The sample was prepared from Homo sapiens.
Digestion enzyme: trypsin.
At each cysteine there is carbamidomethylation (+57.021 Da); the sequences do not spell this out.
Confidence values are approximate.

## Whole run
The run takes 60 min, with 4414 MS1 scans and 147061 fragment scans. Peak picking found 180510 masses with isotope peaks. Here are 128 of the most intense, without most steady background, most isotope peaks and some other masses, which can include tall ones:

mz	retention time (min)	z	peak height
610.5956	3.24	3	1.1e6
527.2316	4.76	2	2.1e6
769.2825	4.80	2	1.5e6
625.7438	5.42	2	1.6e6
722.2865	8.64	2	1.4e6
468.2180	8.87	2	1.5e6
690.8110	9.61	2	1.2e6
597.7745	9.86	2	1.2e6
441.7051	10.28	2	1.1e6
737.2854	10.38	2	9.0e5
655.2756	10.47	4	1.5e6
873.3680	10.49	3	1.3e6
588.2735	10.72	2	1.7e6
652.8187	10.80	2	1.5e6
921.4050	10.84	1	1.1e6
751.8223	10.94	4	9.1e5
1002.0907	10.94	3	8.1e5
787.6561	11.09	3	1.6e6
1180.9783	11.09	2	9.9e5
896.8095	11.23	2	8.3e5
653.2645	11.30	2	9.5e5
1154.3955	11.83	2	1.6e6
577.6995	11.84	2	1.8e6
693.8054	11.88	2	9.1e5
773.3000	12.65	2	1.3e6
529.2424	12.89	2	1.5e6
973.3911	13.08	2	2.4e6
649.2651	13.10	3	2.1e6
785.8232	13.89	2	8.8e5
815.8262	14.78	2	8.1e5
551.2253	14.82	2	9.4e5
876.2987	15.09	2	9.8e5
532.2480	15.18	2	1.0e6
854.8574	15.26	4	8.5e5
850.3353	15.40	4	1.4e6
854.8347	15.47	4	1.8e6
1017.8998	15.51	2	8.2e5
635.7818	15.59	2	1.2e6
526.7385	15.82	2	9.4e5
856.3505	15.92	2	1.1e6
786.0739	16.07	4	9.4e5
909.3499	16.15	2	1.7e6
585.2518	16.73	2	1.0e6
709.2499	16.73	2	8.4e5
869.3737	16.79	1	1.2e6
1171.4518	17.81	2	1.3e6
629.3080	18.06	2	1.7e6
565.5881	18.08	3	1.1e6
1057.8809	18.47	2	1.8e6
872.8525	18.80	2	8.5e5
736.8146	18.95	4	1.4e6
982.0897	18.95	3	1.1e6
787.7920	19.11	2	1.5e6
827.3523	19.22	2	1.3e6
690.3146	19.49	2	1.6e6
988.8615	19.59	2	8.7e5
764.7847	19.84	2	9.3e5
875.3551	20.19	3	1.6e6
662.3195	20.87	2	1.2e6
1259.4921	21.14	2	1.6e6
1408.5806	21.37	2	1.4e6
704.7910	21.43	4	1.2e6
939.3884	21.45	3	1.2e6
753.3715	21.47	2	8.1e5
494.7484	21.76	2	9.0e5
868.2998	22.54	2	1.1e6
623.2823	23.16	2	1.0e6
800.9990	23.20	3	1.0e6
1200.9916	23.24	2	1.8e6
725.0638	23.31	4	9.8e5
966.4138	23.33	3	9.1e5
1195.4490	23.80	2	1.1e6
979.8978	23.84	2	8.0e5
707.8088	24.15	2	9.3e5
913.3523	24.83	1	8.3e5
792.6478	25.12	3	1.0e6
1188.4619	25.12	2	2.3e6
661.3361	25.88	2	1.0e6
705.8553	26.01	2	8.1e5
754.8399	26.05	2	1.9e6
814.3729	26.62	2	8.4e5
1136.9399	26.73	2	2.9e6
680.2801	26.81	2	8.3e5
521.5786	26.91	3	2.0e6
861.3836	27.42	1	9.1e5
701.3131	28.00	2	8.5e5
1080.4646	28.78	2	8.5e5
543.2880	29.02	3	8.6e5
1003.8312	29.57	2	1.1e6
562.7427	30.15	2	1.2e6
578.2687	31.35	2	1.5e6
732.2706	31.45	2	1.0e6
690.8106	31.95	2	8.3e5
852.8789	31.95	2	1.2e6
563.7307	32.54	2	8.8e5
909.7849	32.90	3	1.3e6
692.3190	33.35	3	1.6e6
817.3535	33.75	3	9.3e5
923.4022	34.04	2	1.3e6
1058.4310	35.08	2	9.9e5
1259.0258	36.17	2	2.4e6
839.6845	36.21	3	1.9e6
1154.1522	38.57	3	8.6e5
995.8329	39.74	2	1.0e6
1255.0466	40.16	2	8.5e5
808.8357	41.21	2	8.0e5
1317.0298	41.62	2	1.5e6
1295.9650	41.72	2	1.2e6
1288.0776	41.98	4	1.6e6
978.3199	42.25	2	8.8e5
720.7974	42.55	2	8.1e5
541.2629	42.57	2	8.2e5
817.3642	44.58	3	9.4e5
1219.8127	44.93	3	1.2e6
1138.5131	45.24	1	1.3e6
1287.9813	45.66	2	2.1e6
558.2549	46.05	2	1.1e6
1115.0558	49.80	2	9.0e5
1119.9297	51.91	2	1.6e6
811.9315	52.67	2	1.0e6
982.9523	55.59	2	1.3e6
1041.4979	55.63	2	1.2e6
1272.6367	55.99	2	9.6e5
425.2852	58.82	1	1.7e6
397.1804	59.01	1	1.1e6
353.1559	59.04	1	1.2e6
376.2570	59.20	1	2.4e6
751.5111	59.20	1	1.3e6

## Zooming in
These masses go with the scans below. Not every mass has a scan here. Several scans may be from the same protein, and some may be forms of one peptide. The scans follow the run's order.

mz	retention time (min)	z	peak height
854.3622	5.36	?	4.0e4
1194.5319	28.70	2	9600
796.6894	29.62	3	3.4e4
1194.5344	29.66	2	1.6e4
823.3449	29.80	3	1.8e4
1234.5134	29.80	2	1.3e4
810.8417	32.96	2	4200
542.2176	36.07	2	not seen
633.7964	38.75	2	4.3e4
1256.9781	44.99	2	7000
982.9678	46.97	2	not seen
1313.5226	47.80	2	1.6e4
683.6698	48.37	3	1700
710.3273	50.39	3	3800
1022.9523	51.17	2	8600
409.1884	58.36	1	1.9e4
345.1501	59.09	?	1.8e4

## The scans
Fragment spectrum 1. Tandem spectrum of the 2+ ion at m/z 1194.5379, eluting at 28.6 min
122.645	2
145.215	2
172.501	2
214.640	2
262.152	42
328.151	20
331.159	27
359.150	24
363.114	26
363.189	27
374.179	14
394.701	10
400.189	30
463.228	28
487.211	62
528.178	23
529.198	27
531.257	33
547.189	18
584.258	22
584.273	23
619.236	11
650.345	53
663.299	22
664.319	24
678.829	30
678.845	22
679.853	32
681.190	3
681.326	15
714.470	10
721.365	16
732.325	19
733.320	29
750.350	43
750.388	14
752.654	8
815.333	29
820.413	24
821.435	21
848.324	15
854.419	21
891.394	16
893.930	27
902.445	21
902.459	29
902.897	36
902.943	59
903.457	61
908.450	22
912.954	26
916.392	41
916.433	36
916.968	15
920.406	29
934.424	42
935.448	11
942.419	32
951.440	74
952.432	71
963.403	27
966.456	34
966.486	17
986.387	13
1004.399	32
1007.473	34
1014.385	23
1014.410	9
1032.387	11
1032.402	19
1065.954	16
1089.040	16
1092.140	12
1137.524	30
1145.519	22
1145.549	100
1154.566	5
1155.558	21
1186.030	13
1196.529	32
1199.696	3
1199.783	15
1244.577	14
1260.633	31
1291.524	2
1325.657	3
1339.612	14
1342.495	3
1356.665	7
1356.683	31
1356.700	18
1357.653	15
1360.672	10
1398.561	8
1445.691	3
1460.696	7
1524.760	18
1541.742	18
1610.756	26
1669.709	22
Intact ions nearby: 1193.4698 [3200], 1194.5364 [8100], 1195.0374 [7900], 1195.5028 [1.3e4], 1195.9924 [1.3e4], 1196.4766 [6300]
What each peak is: y2 262.152 | y6 650.345 | y13 1356.683 | y13++ 678.845 | y17++ 902.897 | y18++ 951.440 | b3 359.150 | b4 487.211 | b5 584.273 | b6 681.326 | b7 848.324 | b9 1032.402 | y18-H3PO4++ 902.445 | y18-H2O++ 942.419 | y19-H3PO4++ 966.486 | b6-H2O 663.299 | b7-H3PO4 750.350 | b9-H3PO4 934.424 | b9-H2O 1014.385 | a3 331.159 | prec-H3PO4++ 1145.549 | prec-NH3++ 1186.030
ID: DKDQPPS[+79.9663]PSPPPQSEALSSTSR [fair] or DKDQPPSPS[+79.9663]PPPQSEALSSTSR [speculative]
Protein: Vacuolar fusion protein MON1 homolog B (MON1B, Q7L1V2)

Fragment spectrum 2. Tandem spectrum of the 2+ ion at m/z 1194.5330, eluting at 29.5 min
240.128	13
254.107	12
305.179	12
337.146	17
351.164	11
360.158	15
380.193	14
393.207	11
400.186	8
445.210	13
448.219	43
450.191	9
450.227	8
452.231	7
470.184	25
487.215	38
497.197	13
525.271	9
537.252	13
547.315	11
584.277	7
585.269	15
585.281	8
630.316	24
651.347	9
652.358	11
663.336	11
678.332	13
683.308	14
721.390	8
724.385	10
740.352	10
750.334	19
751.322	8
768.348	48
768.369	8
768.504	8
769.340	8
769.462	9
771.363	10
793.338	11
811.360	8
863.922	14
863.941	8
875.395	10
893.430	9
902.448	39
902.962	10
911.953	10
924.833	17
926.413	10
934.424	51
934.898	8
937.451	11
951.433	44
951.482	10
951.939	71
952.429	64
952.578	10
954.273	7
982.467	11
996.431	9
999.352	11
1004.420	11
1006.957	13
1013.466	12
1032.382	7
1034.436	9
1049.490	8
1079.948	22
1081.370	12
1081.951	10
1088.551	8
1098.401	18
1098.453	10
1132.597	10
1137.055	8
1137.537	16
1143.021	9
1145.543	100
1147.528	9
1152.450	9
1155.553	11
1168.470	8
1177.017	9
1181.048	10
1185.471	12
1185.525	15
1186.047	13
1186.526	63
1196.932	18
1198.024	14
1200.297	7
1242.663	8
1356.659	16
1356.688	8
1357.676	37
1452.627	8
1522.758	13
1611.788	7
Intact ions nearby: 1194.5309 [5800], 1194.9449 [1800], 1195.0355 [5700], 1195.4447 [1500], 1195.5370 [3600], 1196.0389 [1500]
What each peak is: y4 450.227 | y5 537.252 | y7 721.390 | y9 937.451 | y12++ 630.316 | y13 1356.688 | y18++ 951.433 | b4 487.215 | b5 584.277 | b7 768.348 | b17++ 926.413 | y15-H3PO4 1522.758 | y18-H3PO4++ 902.448 | y19-NH3++ 1006.957 | b4-NH3 470.184 | b7-H2O 750.334 | b7-NH3 751.322 | b9-H3PO4 934.424 | b19-H2O++ 1004.420 | a7 740.352 | prec-H3PO4++ 1145.543 | prec-H2O++ 1185.525 | prec-NH3++ 1186.047 | y18++ isotope 951.939
ID: DKDQPPSPS[+79.9663]PPPQSEALSSTSR [fair] or DKDQPPSPSPPPQS[+79.9663]EALSSTSR [speculative]
Protein: Vacuolar fusion protein MON1 homolog B (MON1B, Q7L1V2)

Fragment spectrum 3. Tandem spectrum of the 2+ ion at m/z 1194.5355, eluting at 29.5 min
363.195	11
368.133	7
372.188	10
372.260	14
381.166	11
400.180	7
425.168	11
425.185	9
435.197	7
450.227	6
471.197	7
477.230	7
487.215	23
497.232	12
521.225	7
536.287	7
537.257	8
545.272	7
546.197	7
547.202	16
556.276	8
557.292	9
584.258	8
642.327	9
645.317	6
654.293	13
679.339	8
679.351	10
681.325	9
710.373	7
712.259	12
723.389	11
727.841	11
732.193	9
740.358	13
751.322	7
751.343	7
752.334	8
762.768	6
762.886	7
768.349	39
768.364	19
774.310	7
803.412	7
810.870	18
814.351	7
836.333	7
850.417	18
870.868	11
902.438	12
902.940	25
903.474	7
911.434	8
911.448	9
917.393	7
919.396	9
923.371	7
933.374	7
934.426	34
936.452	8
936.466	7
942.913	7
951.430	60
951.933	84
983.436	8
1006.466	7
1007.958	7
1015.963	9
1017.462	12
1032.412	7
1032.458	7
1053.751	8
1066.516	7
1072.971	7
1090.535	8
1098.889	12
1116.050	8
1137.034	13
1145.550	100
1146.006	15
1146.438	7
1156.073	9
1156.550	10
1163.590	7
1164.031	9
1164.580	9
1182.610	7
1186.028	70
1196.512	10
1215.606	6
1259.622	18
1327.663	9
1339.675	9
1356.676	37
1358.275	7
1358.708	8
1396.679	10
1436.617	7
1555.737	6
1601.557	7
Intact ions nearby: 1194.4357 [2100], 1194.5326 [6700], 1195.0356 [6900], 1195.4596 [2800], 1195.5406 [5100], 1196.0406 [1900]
What each peak is: y3 363.195 | y4 450.227 | y5 537.257 | y8 850.417 | y12 1259.622 | y13 1356.676 | y15++ 810.870 | y18++ 951.430 | y20++ 1072.971 | y21++ 1137.034 | b4 487.215 | b5 584.258 | b6 681.325 | b7 768.349 | b9 1032.412 | y13-NH3 1339.675 | y18-H3PO4++ 902.438 | y18-NH3++ 942.913 | y19-H2O++ 1006.466 | b7-NH3 751.322 | b9-H3PO4 934.426 | b17-H2O++ 917.393 | a7 740.358 | prec-H3PO4++ 1145.550 | prec-NH3++ 1186.028 | int KDQ 372.188 | int PPSPS[+79.9663] 546.197 | y18-H3PO4++ isotope 902.940 | y18++ isotope 951.933
ID: DKDQPPSPS[+79.9663]PPPQSEALSSTSR [firm]
Protein: Vacuolar fusion protein MON1 homolog B (MON1B, Q7L1V2)

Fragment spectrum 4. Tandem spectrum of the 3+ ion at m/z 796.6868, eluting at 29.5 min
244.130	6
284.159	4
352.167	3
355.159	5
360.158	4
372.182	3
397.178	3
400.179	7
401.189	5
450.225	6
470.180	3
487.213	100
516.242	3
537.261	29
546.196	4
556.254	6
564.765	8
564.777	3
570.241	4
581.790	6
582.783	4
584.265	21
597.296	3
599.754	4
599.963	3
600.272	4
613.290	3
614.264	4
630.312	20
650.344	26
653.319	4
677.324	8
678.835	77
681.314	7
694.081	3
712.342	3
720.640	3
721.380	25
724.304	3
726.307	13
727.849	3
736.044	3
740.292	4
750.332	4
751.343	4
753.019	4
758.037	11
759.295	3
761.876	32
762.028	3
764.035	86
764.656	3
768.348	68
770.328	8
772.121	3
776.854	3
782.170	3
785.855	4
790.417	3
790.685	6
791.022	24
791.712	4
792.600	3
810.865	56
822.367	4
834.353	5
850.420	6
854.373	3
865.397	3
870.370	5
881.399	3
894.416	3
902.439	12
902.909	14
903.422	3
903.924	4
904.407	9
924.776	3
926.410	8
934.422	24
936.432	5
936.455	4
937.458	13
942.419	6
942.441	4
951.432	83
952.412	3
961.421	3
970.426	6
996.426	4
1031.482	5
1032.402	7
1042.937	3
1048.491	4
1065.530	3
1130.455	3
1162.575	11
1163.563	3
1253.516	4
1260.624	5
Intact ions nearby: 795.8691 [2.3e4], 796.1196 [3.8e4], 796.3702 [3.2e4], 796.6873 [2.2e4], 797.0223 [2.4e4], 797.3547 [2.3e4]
The same neutral mass as scan 3, at another charge and at about the same time. Recurring here: that scan's b6, b7, b9, y4, y5, y8, y15++ and y18++.
What each peak is: y4 450.225 | y5 537.261 | y6 650.344 | y7 721.380 | y8 850.420 | y9 937.458 | y10 1065.530 | y11 1162.575 | y11++ 581.790 | y12++ 630.312 | y13++ 678.835 | y15++ 810.865 | y16++ 854.373 | y17++ 902.909 | y18++ 951.432 | b2 244.130 | b4 487.213 | b5 584.265 | b6 681.314 | b7 768.348 | b8 865.397 | b9 1032.402 | b13++ 726.307 | b15++ 834.353 | b17++ 926.410 | y10-NH3 1048.491 | y15-H3PO4++ 761.876 | y18-H3PO4++ 902.439 | y18-H2O++ 942.441 | b4-NH3 470.180 | b7-H2O 750.332 | b9-H3PO4 934.422 | b10-H3PO4 1031.482 | b10-H3PO4++ 516.242 | b11-H3PO4++ 564.765 | b12-H3PO4++ 613.290 | b13-H3PO4++ 677.324 | b18-NH3++ 961.421 | a6 653.319 | prec-H3PO4+++ 764.035 | prec-H2O+++ 790.685 | prec-NH3+++ 791.022 | int PPSPS[+79.9663] 546.196
ID: DKDQPPSPS[+79.9663]PPPQSEALSSTSR [firm]
Protein: Vacuolar fusion protein MON1 homolog B (MON1B, Q7L1V2)

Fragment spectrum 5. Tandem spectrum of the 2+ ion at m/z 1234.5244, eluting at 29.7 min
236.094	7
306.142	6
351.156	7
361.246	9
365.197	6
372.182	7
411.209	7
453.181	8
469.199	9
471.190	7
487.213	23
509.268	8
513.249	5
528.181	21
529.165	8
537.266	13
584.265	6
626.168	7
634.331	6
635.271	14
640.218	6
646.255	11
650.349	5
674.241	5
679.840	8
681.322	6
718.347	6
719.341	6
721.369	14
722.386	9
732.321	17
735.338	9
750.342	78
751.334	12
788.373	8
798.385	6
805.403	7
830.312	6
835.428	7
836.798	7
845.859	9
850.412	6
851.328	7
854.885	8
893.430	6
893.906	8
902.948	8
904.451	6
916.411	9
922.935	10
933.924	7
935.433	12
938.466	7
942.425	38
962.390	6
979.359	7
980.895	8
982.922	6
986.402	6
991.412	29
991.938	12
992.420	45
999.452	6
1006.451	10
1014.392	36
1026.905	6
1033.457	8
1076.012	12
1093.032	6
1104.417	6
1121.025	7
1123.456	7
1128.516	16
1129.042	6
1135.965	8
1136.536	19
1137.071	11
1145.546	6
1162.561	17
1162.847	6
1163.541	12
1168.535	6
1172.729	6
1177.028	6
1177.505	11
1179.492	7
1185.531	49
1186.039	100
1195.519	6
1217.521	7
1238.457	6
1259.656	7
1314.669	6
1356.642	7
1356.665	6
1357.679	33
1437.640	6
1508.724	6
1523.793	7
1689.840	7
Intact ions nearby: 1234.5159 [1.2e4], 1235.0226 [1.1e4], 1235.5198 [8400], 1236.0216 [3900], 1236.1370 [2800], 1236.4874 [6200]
Compared with scan 3, the neutral mass is about 79.98 Da heavier. The peaks in common include that scan's b4, b5, b6, y5, y8 and y13. Moved by the same mass, divided by the ion's charge: scan 3's y18++ to 991.412, y21++ to 1177.028.
What each peak is: y5 537.266 | y6 650.349 | y8 850.412 | y11 1162.561 | y13 1356.665 | y18++ 991.412 | y21++ 1177.028 | b4 487.213 | b5 584.265 | b6 681.322 | y11-NH3 1145.546 | y17-H3PO4++ 893.906 | y18-H3PO4++ 942.425 | y18-NH3++ 982.922 | y19-H3PO4++ 1006.451 | b4-H2O 469.199 | b7-H3PO4 750.342 | b7-H2O 830.312 | b9-H3PO4 1014.392 | prec-H3PO4++ 1185.531 | prec-H3PO4++ isotope 1186.039
ID: DKDQPPS[+79.9663]PS[+79.9663]PPPQSEALSSTSR [firm]
Protein: Vacuolar fusion protein MON1 homolog B (MON1B, Q7L1V2)

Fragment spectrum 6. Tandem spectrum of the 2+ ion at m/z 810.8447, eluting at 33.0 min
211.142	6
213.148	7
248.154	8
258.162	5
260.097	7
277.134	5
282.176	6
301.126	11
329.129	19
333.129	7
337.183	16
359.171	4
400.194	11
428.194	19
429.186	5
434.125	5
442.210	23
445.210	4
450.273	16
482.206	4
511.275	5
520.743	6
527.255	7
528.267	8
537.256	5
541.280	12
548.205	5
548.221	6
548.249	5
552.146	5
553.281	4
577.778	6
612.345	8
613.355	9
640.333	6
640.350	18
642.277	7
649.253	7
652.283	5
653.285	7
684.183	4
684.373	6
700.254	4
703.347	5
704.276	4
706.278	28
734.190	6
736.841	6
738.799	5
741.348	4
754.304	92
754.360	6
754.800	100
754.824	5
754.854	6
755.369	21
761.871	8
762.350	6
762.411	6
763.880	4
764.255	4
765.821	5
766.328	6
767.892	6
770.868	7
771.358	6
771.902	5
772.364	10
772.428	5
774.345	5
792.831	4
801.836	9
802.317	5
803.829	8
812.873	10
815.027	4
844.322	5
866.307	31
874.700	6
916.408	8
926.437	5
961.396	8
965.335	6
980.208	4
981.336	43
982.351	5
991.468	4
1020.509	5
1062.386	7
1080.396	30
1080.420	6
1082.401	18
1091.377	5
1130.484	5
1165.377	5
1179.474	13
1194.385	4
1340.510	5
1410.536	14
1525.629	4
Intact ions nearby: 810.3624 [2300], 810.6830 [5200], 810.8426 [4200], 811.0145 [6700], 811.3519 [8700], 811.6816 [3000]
What each peak is: y4 548.205 | y5 649.253 | y6 706.278 | y7 866.307 | y8 981.336 | y9 1080.396 | y10 1179.474 | y12 1410.536 | y13++ 754.304 | b2 211.142 | b3 282.176 | b4 442.210 | b5 541.280 | b6 640.350 | b7 755.369 | b11 1130.484 | y9-H2O 1062.386 | prec-H2O++ 801.836 | prec-NH3++ 802.317 | int PAC 329.129 | int CVV 359.171 | int PACV 428.194 | y13++ isotope 754.800
ID: LPACVVDCGTGY[+79.9663]TK [firm]
Protein: Actin-related protein 3 (ACTR3, P61158)

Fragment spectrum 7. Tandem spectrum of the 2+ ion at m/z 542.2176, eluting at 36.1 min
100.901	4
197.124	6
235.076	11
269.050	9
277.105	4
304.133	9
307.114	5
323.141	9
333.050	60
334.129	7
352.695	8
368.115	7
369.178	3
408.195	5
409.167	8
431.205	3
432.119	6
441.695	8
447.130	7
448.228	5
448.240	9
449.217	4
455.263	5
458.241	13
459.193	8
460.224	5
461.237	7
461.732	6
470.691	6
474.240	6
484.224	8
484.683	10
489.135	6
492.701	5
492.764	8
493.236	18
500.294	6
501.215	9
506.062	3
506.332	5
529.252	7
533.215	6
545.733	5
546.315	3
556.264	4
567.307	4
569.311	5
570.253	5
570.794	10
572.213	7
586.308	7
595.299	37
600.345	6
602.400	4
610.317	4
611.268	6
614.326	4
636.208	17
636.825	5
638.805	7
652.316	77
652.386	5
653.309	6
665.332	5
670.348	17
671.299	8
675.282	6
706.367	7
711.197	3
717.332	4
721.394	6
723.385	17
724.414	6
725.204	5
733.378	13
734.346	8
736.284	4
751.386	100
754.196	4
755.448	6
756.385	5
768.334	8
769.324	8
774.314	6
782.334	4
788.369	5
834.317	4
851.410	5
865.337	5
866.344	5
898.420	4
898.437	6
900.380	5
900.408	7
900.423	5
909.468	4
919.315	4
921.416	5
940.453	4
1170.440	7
What each peak is: y2 333.050 | y3 432.119 | y4 489.135 | y5 636.208 | b4 448.228 | b5 595.299 | b6 652.316 | b7 751.386 | b8 898.420 | y2-H3PO4 235.076 | y2-CH4SO 269.050 | y5-CH4SO 572.213 | y7-H3PO4 734.346 | y7-CH4SO 768.334 | b4-NH3 431.205 | b7-H2O 733.378 | prec-H2O++ 533.215 | int GVM[+15.9949] 304.133 | int NPVF 458.241
ID: HNPVFGVM[+15.9949]S[+79.9663] [firm]
Protein: Actin-related protein 3 (ACTR3, P61158) (or a close relative)

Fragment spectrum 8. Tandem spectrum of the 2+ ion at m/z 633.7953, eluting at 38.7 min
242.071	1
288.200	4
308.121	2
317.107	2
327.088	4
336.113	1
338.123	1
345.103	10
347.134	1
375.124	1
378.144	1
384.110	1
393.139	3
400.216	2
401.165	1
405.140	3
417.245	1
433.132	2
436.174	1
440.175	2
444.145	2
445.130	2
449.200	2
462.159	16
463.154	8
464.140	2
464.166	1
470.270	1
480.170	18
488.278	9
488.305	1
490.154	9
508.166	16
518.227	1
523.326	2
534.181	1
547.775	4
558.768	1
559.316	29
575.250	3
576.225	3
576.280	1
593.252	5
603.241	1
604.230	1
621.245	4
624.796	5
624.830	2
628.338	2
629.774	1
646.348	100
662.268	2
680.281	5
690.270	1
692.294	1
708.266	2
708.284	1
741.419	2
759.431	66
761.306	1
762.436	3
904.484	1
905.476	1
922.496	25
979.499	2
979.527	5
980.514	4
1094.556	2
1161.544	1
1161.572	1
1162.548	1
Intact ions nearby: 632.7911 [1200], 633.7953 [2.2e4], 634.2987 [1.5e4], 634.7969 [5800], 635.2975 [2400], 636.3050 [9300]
What each peak is: -
ID: unassigned

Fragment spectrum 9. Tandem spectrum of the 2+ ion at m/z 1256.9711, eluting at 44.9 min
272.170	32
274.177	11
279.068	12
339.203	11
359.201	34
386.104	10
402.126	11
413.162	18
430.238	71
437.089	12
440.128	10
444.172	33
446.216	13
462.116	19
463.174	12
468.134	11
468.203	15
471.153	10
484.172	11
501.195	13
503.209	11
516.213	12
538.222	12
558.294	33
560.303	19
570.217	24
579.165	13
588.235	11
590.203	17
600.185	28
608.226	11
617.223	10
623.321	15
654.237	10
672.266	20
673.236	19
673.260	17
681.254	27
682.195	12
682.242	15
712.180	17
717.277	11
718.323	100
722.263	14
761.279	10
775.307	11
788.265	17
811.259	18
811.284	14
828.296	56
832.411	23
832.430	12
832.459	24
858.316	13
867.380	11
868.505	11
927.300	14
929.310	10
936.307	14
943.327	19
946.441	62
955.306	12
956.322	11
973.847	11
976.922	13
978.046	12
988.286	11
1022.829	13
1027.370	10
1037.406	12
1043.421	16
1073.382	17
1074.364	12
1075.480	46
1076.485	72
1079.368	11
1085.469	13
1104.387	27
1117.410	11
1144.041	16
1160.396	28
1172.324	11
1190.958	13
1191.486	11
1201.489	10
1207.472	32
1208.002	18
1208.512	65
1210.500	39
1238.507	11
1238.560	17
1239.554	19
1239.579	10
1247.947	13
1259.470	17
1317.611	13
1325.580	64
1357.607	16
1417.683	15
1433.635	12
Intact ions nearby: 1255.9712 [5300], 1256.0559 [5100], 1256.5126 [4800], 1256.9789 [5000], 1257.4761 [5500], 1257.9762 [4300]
What each peak is: y2 272.170 | y3 359.201 | y4 430.238 | y5 558.294 | y6 718.323 | y8 946.441 | y9 1075.480 | y10 1238.560 | y11 1325.580 | b4 444.172 | b5 501.195 | y18-H3PO4++ 1043.421 | b5-NH3 484.172 | b6-H3PO4 570.217 | b8-H3PO4 828.296 | b9-H3PO4 943.327 | prec-H3PO4++ 1208.002 | prec-H2O++ 1247.947 | int DDNG 402.126 | y10 isotope 1239.554
ID: VDDNGS[+79.9663]EEDFSYEDLCQASPR [good] or VDDNGSEEDFS[+79.9663]YEDLCQASPR [speculative]
Protein: Spermatogenesis-associated protein 13 (SPATA13, Q96N96)

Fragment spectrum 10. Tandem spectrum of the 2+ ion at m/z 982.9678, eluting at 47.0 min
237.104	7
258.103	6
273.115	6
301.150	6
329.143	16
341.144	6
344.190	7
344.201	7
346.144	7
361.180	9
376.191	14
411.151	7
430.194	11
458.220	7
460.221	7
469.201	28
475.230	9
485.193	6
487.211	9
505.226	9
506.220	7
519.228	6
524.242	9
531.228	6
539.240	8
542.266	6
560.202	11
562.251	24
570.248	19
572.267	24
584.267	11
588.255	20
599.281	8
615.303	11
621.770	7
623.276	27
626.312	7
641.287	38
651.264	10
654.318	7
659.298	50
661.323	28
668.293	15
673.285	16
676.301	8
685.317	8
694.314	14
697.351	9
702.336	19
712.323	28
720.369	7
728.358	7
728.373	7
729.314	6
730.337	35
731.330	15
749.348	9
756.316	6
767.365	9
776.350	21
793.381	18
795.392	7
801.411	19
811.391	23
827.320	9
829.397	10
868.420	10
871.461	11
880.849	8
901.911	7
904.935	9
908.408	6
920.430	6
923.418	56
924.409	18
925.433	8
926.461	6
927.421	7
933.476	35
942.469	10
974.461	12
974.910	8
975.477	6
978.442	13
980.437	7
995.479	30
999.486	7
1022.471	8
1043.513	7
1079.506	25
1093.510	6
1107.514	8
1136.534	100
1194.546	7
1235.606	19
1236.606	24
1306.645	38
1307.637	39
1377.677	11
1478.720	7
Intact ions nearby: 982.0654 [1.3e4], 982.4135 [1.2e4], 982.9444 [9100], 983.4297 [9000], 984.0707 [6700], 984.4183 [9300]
What each peak is: y3 361.180 | y4 475.230 | y5 562.251 | y6 661.323 | y7 776.350 | y8 923.418 | y9 1022.471 | y10 1079.506 | y11 1136.534 | y12 1235.606 | y13 1306.645 | y14 1377.677 | y15 1478.720 | b4 273.115 | b6 487.211 | b7 588.255 | b8 659.298 | b9 730.337 | b10 829.397 | b6-H2O 469.201 | b7-H2O 570.248 | b8-H2O 641.287 | b9-H2O 712.323 | b10-H2O 811.391 | b11-H2O 868.420 | b12-H2O 925.433 | a9 702.336 | a10 801.411 | prec-NH3++ 974.461 | int VSN 301.150 | int GGVD 329.143 | y12 isotope 1236.606
ID: GTGGVDTAAVGGVFDVSNADR [firm]
Protein: Creatine kinase B-type (CKB, P12277)

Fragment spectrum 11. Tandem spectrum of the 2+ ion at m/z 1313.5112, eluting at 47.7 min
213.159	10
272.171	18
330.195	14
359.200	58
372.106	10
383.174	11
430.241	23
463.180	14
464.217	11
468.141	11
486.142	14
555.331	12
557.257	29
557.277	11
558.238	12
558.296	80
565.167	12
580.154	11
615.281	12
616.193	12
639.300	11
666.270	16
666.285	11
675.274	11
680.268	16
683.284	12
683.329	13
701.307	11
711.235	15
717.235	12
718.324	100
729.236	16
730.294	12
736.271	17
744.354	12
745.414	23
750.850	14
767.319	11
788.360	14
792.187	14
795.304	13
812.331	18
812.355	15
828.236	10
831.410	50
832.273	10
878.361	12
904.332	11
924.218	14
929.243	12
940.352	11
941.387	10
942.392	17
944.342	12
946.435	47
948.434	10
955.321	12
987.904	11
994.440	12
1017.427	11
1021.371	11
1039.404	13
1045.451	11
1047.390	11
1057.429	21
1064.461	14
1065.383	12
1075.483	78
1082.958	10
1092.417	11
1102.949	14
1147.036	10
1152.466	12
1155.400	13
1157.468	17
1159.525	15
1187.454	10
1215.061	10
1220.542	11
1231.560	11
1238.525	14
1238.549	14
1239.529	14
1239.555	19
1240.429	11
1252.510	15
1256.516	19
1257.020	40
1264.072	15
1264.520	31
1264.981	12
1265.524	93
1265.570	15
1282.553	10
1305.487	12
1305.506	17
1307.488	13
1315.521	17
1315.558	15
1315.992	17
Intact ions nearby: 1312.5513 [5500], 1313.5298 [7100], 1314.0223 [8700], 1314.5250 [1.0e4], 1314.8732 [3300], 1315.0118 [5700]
Against scan 9, this peptide measures about 113.08 Da heavier. Recurring here: that scan's y2, y3, y4, y5, y6, y8, y9 and y10. Moved by the same mass: that scan's b4 to 557.257 (b5 here).
What each peak is: y2 272.171 | y3 359.200 | y4 430.241 | y5 558.296 | y6 718.324 | y7 831.410 | y8 946.435 | y9 1075.483 | y10 1238.549 | y18++ 1092.417 | b2 213.159 | b5 557.257 | b7 701.307 | y10-H2O 1220.542 | b8-H2O 812.331 | b9-H2O 941.387 | prec-H3PO4++ 1264.520 | y10 isotope 1239.555
ID: LVDDNGSEEDFS[+79.9663]YEDLCQASPR [fair] or LVDDNGS[+79.9663]EEDFSYEDLCQASPR [speculative]
Protein: Spermatogenesis-associated protein 13 (SPATA13, Q96N96)

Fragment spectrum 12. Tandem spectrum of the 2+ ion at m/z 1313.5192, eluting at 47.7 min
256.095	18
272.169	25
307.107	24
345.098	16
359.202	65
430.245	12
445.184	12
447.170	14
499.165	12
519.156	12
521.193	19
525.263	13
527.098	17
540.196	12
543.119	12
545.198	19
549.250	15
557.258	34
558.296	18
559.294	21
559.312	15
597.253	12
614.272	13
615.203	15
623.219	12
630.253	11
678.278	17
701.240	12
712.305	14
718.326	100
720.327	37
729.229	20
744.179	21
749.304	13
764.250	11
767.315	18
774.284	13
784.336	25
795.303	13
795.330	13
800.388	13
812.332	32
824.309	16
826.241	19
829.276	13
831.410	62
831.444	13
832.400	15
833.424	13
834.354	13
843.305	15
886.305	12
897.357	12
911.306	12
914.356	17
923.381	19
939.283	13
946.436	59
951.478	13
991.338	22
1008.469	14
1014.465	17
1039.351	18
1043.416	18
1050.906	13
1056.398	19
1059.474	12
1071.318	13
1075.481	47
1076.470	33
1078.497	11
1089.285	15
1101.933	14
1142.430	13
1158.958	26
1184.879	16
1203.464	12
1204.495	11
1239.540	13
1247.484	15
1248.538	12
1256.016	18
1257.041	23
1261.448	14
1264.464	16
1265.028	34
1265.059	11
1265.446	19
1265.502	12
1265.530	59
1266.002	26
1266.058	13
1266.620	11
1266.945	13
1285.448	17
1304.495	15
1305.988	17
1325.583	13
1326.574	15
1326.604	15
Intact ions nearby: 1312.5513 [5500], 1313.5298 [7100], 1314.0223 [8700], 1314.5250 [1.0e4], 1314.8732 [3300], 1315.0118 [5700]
Compared with scan 9, the neutral mass is about 113.10 Da heavier. Shared peaks include that scan's y2, y3, y4, y5, y6, y8, y9 and y11. Shifted by that mass: that scan's b4 to 557.258 (b5 here).
What each peak is: y2 272.169 | y3 359.202 | y4 430.245 | y5 558.296 | y6 718.326 | y7 831.410 | y8 946.436 | y9 1075.481 | y11 1325.583 | y15++ 923.381 | b5 557.258 | b6 614.272 | b9 1039.351 | y18-H3PO4++ 1043.416 | b6-NH3 597.253 | b7-NH3 764.250 | b8-H3PO4 812.332 | b10-H3PO4 1056.398 | b11-H3PO4 1203.464 | prec-H2O++ 1304.495
ID: LVDDNGS[+79.9663]EEDFSYEDLCQASPR [good]
Protein: Spermatogenesis-associated protein 13 (SPATA13, Q96N96)

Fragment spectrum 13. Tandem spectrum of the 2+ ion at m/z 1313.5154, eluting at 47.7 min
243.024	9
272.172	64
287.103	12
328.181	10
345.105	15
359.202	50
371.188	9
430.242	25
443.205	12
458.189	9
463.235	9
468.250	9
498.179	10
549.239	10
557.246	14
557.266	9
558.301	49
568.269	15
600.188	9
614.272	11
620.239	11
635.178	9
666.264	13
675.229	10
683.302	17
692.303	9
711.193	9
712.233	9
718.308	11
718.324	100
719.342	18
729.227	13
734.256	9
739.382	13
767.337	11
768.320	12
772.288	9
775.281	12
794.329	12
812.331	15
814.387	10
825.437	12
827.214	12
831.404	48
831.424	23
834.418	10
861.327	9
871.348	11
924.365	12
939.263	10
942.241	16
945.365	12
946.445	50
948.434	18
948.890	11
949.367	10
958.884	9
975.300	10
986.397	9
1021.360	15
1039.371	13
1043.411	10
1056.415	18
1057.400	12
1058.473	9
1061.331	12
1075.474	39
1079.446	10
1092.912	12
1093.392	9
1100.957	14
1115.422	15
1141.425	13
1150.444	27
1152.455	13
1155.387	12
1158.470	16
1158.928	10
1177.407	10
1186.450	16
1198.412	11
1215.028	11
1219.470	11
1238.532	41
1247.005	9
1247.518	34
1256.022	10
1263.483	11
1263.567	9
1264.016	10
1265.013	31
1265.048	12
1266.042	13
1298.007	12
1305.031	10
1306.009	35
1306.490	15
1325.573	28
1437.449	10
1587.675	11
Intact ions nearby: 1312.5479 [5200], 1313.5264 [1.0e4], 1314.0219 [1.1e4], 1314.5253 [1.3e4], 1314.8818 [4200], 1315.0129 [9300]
The same precursor as scan 12 and at about the same time. Shared peaks include that scan's y3, y4, y5, y6, y7, y8, y9 and y11.
What each peak is: y2 272.172 | y3 359.202 | y4 430.242 | y5 558.301 | y6 718.324 | y7 831.424 | y8 946.445 | y9 1075.474 | y10 1238.532 | y11 1325.573 | y13 1587.675 | y13++ 794.329 | b3 328.181 | b4 443.205 | b5 557.266 | b6 614.272 | b9 1039.371 | y7-NH3 814.387 | y9-NH3 1058.473 | y17-H3PO4++ 986.397 | y18-H3PO4++ 1043.411 | y19-H3PO4++ 1100.957 | y19-NH3++ 1141.425 | y20-H3PO4++ 1158.470 | b7-H3PO4 683.302 | b8-H3PO4 812.331 | b9-H2O 1021.360 | b10-H3PO4 1056.415 | prec-NH3++ 1305.031 | int DDN 345.105
ID: LVDDNGS[+79.9663]EEDFSYEDLCQASPR [firm]
Protein: Spermatogenesis-associated protein 13 (SPATA13, Q96N96)

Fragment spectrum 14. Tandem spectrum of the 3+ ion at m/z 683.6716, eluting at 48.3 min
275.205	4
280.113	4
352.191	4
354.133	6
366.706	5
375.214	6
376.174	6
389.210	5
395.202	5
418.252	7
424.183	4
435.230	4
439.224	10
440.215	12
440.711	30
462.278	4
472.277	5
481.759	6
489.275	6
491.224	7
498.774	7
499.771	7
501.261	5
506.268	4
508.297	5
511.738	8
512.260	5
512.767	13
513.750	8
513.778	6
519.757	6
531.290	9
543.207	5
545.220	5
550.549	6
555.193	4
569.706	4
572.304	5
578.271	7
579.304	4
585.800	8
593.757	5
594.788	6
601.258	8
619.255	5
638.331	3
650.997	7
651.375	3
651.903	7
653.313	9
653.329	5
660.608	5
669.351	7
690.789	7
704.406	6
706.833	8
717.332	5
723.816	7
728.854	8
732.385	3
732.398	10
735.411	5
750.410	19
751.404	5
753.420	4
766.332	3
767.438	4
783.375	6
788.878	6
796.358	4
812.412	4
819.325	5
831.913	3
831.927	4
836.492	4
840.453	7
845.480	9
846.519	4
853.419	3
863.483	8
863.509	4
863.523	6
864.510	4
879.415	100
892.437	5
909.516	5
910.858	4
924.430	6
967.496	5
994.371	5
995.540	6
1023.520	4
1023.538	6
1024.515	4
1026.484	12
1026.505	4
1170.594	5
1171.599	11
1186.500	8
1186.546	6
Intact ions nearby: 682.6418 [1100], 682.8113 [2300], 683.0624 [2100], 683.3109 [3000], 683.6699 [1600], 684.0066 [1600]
What each peak is: y4 389.210 | y6 653.329 | y8 879.415 | y8++ 440.215 | y9 1026.484 | y9++ 513.750 | y10 1186.500 | y10++ 593.757 | b3 352.191 | b4 439.224 | b7 750.410 | b8 863.509 | b9 1023.520 | b9++ 512.260 | b10 1170.594 | b10++ 585.800 | b7-H2O 732.398 | b7-H2O++ 366.706 | b8-H2O 845.480 | int HSPL 435.230 | b9 isotope 1024.515
ID: ITHSPLTICFPEYTGANK [good]
Protein: Guanine nucleotide-binding protein G(i) subunit alpha-2 (GNAI2, P04899)

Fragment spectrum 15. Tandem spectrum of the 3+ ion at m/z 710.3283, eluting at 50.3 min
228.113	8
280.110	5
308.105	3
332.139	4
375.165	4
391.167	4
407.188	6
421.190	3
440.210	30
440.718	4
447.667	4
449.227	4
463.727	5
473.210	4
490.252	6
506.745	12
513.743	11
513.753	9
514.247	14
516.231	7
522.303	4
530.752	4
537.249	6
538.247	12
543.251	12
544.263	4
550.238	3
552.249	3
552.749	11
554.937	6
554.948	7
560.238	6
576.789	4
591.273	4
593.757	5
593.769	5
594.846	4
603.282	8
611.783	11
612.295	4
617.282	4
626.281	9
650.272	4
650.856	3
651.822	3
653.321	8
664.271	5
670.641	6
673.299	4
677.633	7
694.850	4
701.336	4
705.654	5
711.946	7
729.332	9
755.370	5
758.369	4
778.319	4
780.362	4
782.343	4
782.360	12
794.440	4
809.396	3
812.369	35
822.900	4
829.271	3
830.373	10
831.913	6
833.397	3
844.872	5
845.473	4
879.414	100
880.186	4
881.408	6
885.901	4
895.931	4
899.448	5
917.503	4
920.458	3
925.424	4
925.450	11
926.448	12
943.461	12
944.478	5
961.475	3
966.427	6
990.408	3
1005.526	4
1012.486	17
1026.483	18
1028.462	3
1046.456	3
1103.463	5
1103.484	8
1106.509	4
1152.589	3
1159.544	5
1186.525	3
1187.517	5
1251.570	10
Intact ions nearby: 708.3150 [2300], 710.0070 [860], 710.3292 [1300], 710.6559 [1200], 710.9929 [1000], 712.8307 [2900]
Against scan 14, the neutral mass is about 79.97 Da heavier. The peaks in common include that scan's y6, y8, y8++, y9, y9++, y10 and y10++. Moved by the same mass, divided by the ion's charge: that scan's b7 to 830.373, b8 to 943.461, b9 to 1103.484, b9++ to 552.249.
What each peak is: y5 490.252 | y6 653.321 | y7 782.360 | y8 879.414 | y8++ 440.210 | y9 1026.483 | y9++ 513.753 | y10 1186.525 | y10++ 593.769 | b6 729.332 | b7 830.373 | b8 943.461 | b9 1103.484 | b9++ 552.249 | b7-H2O 812.369 | b8-H3PO4 845.473 | b8-H2O 925.450 | b9-H3PO4 1005.526 | b9-H2O++ 543.251 | b10-H3PO4 1152.589 | b10-H3PO4++ 576.789 | a6 701.336 | int CF-CO 280.110 | int CF 308.105 | int TIC 375.165 | int ICF 421.190 | b8-H2O isotope 926.448
ID: ITHS[+79.9663]PLTICFPEYTGANK [good]
Protein: Guanine nucleotide-binding protein G(i) subunit alpha-2 (GNAI2, P04899)

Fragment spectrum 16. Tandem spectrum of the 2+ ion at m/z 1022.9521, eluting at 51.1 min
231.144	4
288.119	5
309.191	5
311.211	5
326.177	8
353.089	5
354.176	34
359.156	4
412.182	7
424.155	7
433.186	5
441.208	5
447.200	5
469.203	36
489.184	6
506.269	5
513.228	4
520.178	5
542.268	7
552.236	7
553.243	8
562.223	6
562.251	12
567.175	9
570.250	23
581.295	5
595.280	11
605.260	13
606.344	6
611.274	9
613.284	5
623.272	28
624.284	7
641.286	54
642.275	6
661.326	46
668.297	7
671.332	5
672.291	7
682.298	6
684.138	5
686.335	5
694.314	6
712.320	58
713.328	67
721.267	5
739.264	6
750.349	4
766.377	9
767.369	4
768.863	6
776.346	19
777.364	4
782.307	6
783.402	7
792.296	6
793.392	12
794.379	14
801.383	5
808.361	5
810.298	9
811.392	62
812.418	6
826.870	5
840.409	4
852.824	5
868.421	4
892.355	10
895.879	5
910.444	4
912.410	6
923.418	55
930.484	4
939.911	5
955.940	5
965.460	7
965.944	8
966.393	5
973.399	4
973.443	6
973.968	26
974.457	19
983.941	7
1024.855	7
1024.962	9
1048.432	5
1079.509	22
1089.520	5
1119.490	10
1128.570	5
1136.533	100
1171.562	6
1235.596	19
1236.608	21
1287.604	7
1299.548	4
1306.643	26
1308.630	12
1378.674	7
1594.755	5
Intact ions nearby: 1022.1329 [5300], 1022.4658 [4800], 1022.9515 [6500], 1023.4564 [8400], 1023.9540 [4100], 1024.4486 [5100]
Against scan 10, this peptide measures about 79.97 Da heavier. Shared peaks include that scan's y5, y6, y7, y8, y10, y11, y12 and y13. Shifted by that mass: scan 10's b4 to 353.089, b6 to 567.175, b8 to 739.264, b9 to 810.298.
What each peak is: y5 562.251 | y6 661.326 | y7 776.346 | y8 923.418 | y10 1079.509 | y11 1136.533 | y12 1235.596 | y13 1306.643 | b4 353.089 | b6 567.175 | b8 739.264 | b9 810.298 | b11 966.393 | y11-NH3 1119.490 | b5-H3PO4 354.176 | b6-H3PO4 469.203 | b7-H3PO4 570.250 | b8-H3PO4 641.286 | b9-H3PO4 712.320 | b9-H2O 792.296 | b10-H3PO4 811.392 | b11-H3PO4 868.421 | b14-H3PO4 1171.562 | a9 782.307 | prec-H3PO4++ 973.968 | int DTA 288.119 | int DTAA 359.156 | y12 isotope 1236.608
ID: GT[+79.9663]GGVDTAAVGGVFDVSNADR [fair] or GTGGVDT[+79.9663]AAVGGVFDVSNADR [speculative]
Protein: Creatine kinase B-type (CKB, P12277)

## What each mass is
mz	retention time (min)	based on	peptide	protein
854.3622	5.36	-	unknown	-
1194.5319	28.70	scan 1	DKDQPPS[+79.9663]PSPPPQSEALSSTSR (site uncertain)	MON1B
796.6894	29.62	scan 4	DKDQPPSPS[+79.9663]PPPQSEALSSTSR	MON1B
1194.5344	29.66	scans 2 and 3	DKDQPPSPS[+79.9663]PPPQSEALSSTSR	MON1B
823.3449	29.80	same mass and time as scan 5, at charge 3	DKDQPPS[+79.9663]PS[+79.9663]PPPQSEALSSTSR	MON1B
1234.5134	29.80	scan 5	DKDQPPS[+79.9663]PS[+79.9663]PPPQSEALSSTSR	MON1B
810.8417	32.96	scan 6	LPACVVDCGTGY[+79.9663]TK	ACTR3
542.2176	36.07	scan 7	HNPVFGVM[+15.9949]S[+79.9663]	ACTR3 (or a close relative)
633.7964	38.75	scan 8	unknown	-
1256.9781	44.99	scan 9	VDDNGS[+79.9663]EEDFSYEDLCQASPR (site uncertain)	SPATA13
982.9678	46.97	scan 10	GTGGVDTAAVGGVFDVSNADR	CKB
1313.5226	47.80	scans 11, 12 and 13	LVDDNGS[+79.9663]EEDFSYEDLCQASPR	SPATA13
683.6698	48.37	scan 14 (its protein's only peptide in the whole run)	ITHSPLTICFPEYTGANK	GNAI2 (rests on one peptide)
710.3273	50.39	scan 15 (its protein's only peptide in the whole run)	ITHS[+79.9663]PLTICFPEYTGANK	GNAI2 (rests on one peptide)
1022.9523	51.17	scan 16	GT[+79.9663]GGVDTAAVGGVFDVSNADR (site uncertain)	CKB
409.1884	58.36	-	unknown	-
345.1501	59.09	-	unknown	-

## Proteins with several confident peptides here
- Scans 6 and 7: 2 peptides of Actin-related protein 3 (ACTR3, P61158). These scans cover residues 5-18 and 410-418 of its 418 residues. 1 of the peptides could also come from a close relative.
- Scans 9, 11, 12 and 13: 2 peptides of Spermatogenesis-associated protein 13 (SPATA13, Q96N96). These scans cover residues 108-129 of its 652 residues.